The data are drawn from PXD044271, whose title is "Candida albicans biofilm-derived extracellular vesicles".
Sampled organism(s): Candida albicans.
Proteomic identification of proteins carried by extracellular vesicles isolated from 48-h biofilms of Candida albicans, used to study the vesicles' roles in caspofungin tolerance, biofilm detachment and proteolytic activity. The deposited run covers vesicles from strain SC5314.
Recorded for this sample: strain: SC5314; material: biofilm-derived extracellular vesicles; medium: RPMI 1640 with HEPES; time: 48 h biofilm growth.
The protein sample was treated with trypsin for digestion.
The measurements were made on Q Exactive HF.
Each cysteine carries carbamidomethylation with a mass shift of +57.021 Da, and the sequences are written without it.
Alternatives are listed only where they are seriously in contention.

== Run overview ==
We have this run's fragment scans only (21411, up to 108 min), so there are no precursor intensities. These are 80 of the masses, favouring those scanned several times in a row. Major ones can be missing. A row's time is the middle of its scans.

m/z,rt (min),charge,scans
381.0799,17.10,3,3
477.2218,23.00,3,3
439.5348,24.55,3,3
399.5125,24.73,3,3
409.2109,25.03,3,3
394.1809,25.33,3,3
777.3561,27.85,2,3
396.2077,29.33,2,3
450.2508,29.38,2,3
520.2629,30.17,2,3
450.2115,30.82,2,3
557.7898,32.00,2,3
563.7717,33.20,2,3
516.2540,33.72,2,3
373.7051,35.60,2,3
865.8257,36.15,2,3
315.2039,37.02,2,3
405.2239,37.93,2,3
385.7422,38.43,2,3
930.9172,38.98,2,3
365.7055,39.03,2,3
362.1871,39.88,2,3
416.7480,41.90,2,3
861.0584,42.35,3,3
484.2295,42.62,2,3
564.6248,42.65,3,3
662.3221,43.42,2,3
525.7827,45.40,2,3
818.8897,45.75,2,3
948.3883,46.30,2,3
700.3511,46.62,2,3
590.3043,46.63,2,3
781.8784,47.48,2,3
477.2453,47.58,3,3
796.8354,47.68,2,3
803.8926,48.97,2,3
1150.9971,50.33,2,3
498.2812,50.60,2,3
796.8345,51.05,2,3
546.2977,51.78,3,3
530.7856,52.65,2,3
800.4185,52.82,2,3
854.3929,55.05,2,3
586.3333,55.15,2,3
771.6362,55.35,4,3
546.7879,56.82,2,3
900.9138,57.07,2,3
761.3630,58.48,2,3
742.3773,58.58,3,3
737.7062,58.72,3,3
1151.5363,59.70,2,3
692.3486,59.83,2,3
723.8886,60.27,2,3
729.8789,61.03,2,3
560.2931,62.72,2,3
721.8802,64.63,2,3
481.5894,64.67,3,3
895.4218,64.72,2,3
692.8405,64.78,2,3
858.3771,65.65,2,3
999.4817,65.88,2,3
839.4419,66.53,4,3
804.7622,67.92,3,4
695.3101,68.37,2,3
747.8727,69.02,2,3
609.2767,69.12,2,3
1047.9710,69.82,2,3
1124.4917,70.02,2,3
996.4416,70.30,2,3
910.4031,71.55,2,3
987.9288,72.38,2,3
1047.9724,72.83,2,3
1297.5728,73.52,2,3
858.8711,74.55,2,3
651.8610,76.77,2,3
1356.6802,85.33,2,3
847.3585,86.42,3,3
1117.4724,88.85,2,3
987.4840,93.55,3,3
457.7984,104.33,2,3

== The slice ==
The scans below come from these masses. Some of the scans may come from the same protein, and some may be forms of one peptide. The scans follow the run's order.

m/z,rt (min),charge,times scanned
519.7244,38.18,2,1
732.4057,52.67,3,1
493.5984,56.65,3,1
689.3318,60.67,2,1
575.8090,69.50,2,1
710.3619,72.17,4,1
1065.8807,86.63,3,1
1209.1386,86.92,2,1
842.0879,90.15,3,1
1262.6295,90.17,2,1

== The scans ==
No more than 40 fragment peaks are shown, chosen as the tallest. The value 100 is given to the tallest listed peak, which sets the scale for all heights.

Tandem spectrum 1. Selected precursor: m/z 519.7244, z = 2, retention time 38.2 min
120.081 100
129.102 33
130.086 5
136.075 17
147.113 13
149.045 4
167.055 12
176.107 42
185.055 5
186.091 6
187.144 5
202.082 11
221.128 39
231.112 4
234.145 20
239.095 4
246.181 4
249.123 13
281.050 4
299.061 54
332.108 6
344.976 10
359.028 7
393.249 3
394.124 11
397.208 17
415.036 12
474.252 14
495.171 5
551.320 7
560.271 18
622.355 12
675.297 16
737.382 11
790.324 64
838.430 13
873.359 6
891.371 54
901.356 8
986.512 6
Leading candidate: FTDDYYSK (firm, 99%)
Identified fragments:
- imm(F), 120.08
- y(1)-H2O, 129.10
- y(1)-NH3, 130.09
- imm(Y), 136.08
- y(1), 147.11
- a(2), 221.13
- b(2)-H2O, 231.11
- y(2), 234.15
- b(2), 249.12
- int TDD, 332.11
- int DDY, 394.12
- y(3), 397.21
- int TDDY, 495.17
- y(4), 560.27
- y(5), 675.30
- y(6), 790.32
- y(7)-H2O, 873.36
- y(7), 891.37
Another precursor seems to contribute: SNTDASAFVK, charge 2, m/z 520.26; its peaks: b(2) 202.08, y(2) 246.18, y(3) 393.25, y(5) 551.32, y(6) 622.36, y(7) 737.38, y(8) 838.43

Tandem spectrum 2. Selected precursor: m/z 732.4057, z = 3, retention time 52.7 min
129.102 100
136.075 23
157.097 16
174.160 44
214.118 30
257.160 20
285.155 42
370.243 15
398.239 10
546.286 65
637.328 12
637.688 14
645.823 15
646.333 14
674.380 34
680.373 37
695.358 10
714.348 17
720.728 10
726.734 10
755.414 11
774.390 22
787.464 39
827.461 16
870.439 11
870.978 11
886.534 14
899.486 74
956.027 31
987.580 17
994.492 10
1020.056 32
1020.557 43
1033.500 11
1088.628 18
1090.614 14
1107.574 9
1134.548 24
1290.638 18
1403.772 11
Leading candidate: GVGAIGSHIDSLTTVLKPNSTK (firm, 99%)
Identified fragments:
- a(2), 129.10
- b(2), 157.10
- b(3), 214.12
- a(4), 257.16
- b(4), 285.16
- a(5), 370.24
- b(5), 398.24
- y(5), 546.29
- b(14)-H2O 2+, 646.33
- y(6), 674.38
- y(20) 3+, 680.37
- precursor-NH3 3+, 726.73
- y(7), 787.46
- y(15) 2+, 827.46
- y(16) 2+, 870.98
- y(8), 886.53
- y(17) 2+, 899.49
- y(18) 2+, 956.03
- y(9), 987.58
- b(11), 994.49
- y(20) 2+, 1020.06
- y(20) 2+ iso1, 1020.56
- y(10), 1088.63
- b(12), 1107.57
- y(13), 1403.77

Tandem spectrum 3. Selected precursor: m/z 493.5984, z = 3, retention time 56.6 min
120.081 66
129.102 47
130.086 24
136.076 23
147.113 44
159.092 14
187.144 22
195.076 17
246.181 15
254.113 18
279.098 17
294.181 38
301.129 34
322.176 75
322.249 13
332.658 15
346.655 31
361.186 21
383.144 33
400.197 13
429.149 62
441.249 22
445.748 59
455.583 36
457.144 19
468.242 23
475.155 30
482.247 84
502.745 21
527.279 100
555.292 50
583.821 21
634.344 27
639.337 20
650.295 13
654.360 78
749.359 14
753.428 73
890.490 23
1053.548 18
Leading candidate: NPTIYHVVNFFK (firm, 99%)
Identified fragments:
- imm(F), 120.08
- y(1)-H2O, 129.10
- y(1)-NH3, 130.09
- imm(Y), 136.08
- y(1), 147.11
- b(2)-NH3, 195.08
- y(2), 294.18
- int YH, 301.13
- int VNF, 361.19
- int YHV, 400.20
- y(3), 441.25
- y(7) 2+, 445.75
- y(11) 3+, 455.58
- y(8) 2+, 527.28
- y(4), 555.29
- y(9) 2+, 583.82
- y(10) 2+, 634.34
- y(5), 654.36
- y(6), 753.43
- y(7), 890.49
- y(8), 1053.55

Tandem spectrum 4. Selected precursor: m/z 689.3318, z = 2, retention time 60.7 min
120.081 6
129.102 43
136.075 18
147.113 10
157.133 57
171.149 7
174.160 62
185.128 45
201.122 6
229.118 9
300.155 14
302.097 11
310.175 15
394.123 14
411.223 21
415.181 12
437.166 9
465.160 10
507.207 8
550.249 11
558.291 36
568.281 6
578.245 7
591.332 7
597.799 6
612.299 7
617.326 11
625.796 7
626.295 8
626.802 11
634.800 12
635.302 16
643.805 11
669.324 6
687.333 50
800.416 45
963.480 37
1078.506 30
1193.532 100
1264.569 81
Leading candidate: IADDYIEFTYK (firm, 99%)
Identified fragments:
- imm(F), 120.08
- y(1)-H2O, 129.10
- imm(Y), 136.08
- y(1), 147.11
- a(2), 157.13
- b(2), 185.13
- b(3), 300.16
- int ADD, 302.10
- y(2), 310.18
- int DDY, 394.12
- y(3), 411.22
- b(4), 415.18
- int ADDY, 465.16
- int DDYI, 507.21
- a(5), 550.25
- y(4), 558.29
- b(5), 578.25
- y(5)-H2O, 669.32
- y(5), 687.33
- y(6), 800.42
- y(7), 963.48
- y(8), 1078.51
- y(9), 1193.53
- y(10), 1264.57

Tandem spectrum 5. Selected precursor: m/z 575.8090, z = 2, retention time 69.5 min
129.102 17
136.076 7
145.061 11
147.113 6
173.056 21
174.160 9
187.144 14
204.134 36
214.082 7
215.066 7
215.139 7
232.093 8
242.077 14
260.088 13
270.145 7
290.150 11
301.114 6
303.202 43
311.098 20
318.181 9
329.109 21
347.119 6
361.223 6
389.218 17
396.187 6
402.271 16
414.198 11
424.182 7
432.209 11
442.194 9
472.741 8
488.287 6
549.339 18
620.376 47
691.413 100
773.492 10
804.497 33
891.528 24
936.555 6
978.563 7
Leading candidate: N[+0.9840]GSSLAAFVVGK (firm, 98%)
Identified fragments:
- y(1)-H2O, 129.10
- a(2), 145.06
- y(1), 147.11
- b(2), 173.06
- y(2), 204.13
- a(3), 232.09
- b(3)-H2O, 242.08
- b(3), 260.09
- int AAF, 290.15
- y(3), 303.20
- int AFV, 318.18
- b(4)-H2O, 329.11
- b(4), 347.12
- int AAFV, 389.22
- y(4), 402.27
- b(5)-H2O, 442.19
- y(5), 549.34
- y(6), 620.38
- y(7), 691.41
- y(8), 804.50
- y(9), 891.53
- y(10), 978.56

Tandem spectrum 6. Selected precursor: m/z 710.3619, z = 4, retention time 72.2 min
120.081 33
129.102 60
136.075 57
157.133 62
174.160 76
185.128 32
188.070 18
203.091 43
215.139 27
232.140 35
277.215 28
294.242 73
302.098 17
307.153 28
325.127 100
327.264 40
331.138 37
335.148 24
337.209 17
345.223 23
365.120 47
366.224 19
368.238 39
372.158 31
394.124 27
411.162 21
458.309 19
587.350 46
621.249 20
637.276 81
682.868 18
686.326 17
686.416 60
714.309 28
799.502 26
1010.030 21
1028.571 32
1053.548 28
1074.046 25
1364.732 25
Leading candidate: IADDYIEFTYKNPTIYHVVNFFK as its M+1 isotope (tentative, 60%); something else (tentative, 40%)
Identified fragments:
- imm(F), 120.08
- y(1)-H2O, 129.10
- imm(Y), 136.08
- a(2), 157.13
- b(2), 185.13
- y(11) 2+, 682.87
- y(8), 1053.55
- y(17) 2+, 1074.05
- y(11), 1364.73

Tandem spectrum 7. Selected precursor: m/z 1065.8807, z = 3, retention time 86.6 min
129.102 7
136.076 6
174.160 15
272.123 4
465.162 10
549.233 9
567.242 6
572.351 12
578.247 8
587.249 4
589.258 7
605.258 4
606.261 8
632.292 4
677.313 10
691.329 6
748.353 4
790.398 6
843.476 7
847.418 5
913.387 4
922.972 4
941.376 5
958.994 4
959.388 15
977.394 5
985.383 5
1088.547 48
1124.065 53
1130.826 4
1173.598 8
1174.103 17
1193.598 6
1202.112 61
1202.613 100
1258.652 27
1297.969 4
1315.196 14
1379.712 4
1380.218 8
Leading candidate: VDGYELLGVAPYAGTLGSVWWDRDLGIGGR as its M+3 isotope (good, 90%)
Identified fragments:
- imm(Y), 136.08
- b(3), 272.12
- int DGYE, 465.16
- y(6), 572.35
- b(6), 677.31
- b(7), 790.40
- y(8), 843.48
- b(8), 847.42
- y(17) 2+, 922.97
- y(20) 2+, 1088.55
- y(21) 2+, 1124.07
- y(22) 2+, 1173.60
- y(22) 2+ iso1, 1174.10
- y(23)-NH3 2+, 1193.60
- y(23) 2+, 1202.11
- y(23) 2+ iso1, 1202.61
- y(24) 2+, 1258.65
- y(25) 2+, 1315.20
- y(26) 2+, 1379.71
- y(26) 2+ iso1, 1380.22

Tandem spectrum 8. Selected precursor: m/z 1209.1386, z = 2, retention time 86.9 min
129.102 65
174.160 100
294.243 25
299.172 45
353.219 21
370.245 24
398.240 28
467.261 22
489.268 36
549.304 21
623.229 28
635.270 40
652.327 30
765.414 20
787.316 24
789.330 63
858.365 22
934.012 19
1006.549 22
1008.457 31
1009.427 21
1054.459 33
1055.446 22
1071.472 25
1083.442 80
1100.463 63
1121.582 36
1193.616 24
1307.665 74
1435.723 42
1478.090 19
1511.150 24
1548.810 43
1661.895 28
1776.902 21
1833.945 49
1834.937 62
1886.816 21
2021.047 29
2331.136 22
Leading candidate: LANVSVGDILQWDLQLYDVQK (firm, 99%)
Identified fragments:
- y(1)-H2O, 129.10
- b(3), 299.17
- a(4), 370.25
- b(4), 398.24
- b(5)-H2O, 467.26
- y(4), 489.27
- y(5), 652.33
- y(6), 765.41
- y(8), 1006.55
- y(9), 1121.58
- y(10), 1307.67
- y(11), 1435.72
- y(12), 1548.81
- y(13), 1661.90
- y(14), 1776.90
- y(15), 1833.95
- y(15) iso1, 1834.94

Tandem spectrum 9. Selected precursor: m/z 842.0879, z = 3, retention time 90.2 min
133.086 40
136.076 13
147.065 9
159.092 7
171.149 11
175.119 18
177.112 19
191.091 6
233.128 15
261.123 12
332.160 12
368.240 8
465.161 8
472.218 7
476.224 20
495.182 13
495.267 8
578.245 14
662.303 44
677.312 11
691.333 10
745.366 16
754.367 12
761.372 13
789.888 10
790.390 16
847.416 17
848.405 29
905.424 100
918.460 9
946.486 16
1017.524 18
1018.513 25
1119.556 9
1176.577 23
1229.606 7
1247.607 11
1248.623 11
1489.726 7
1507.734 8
Leading candidate: VDGYELLGVAPYAGTLGSVWWDR (firm, 99%)
Identified fragments:
- imm(Y), 136.08
- imm(W), 159.09
- y(1), 175.12
- int PY-CO, 233.13
- int PY, 261.12
- int APY, 332.16
- int DGYE, 465.16
- y(3), 476.22
- y(4), 662.30
- b(6), 677.31
- y(13)-H2O 2+, 745.37
- y(13) 2+, 754.37
- y(5), 761.37
- y(14) 2+, 789.89
- b(7), 790.39
- b(8), 847.42
- y(6), 848.41
- y(7), 905.42
- b(9), 946.49
- b(10), 1017.52
- y(8), 1018.51
- y(9), 1119.56
- y(10), 1176.58
- y(11)-H2O, 1229.61
- y(11), 1247.61
- y(13)-H2O, 1489.73
- y(13), 1507.73

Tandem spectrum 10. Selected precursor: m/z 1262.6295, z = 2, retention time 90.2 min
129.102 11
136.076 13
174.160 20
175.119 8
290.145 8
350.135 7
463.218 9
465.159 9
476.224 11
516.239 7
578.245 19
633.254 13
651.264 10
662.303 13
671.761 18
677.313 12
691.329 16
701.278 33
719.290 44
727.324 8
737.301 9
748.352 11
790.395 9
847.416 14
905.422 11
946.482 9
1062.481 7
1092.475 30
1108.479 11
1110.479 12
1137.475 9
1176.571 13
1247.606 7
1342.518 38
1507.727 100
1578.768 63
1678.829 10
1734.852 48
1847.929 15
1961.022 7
Same neutral mass as scan 9, in a different charge state and at about the same time. Shared peaks include scan 9's b(9), y(1), y(3), y(4), y(7), y(10), y(11) and y(13).
Leading candidate: VDGYELLGVAPYAGTLGSVWWDR (firm, 99%)
Identified fragments:
- imm(Y), 136.08
- y(1), 175.12
- y(2), 290.15
- int GYE, 350.14
- int GYEL, 463.22
- int DGYE, 465.16
- y(3), 476.22
- y(4), 662.30
- b(6), 677.31
- b(7), 790.40
- b(8), 847.42
- y(7), 905.42
- b(9), 946.48
- y(10), 1176.57
- y(11), 1247.61
- y(13), 1507.73
- y(14), 1578.77
- y(16), 1734.85
- y(17), 1847.93
- y(18), 1961.02

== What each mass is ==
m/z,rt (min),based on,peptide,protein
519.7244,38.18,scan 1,FTDDYYSK,LAP41
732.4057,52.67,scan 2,GVGAIGSHIDSLTTVLKPNSTK,LAP41
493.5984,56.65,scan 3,NPTIYHVVNFFK,LAP41
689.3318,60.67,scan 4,IADDYIEFTYK,LAP41
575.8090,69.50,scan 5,N[+0.9840]GSSLAAFVVGK,LAP41
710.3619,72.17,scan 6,IADDYIEFTYKNPTIYHVVNFFK as its M+1 isotope (uncertain),"LAP41, if the peptide is right"
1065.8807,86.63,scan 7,VDGYELLGVAPYAGTLGSVWWDRDLGIGGR as its M+3 isotope,LAP41
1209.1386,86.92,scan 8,LANVSVGDILQWDLQLYDVQK,LAP41
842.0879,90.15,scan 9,VDGYELLGVAPYAGTLGSVWWDR,LAP41
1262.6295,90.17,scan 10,VDGYELLGVAPYAGTLGSVWWDR,LAP41

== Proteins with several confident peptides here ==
- Scans 1, 2, 3, 4, 5, 7, 8, 9 and 10: 8 peptides of Metalloaminopeptidase (LAP41, A0A1D8PJE0). These scans cover residues 46-76, 106-117, 124-145, 148-177 and 264-284 of its 517 residues. Scan 6 may belong here too.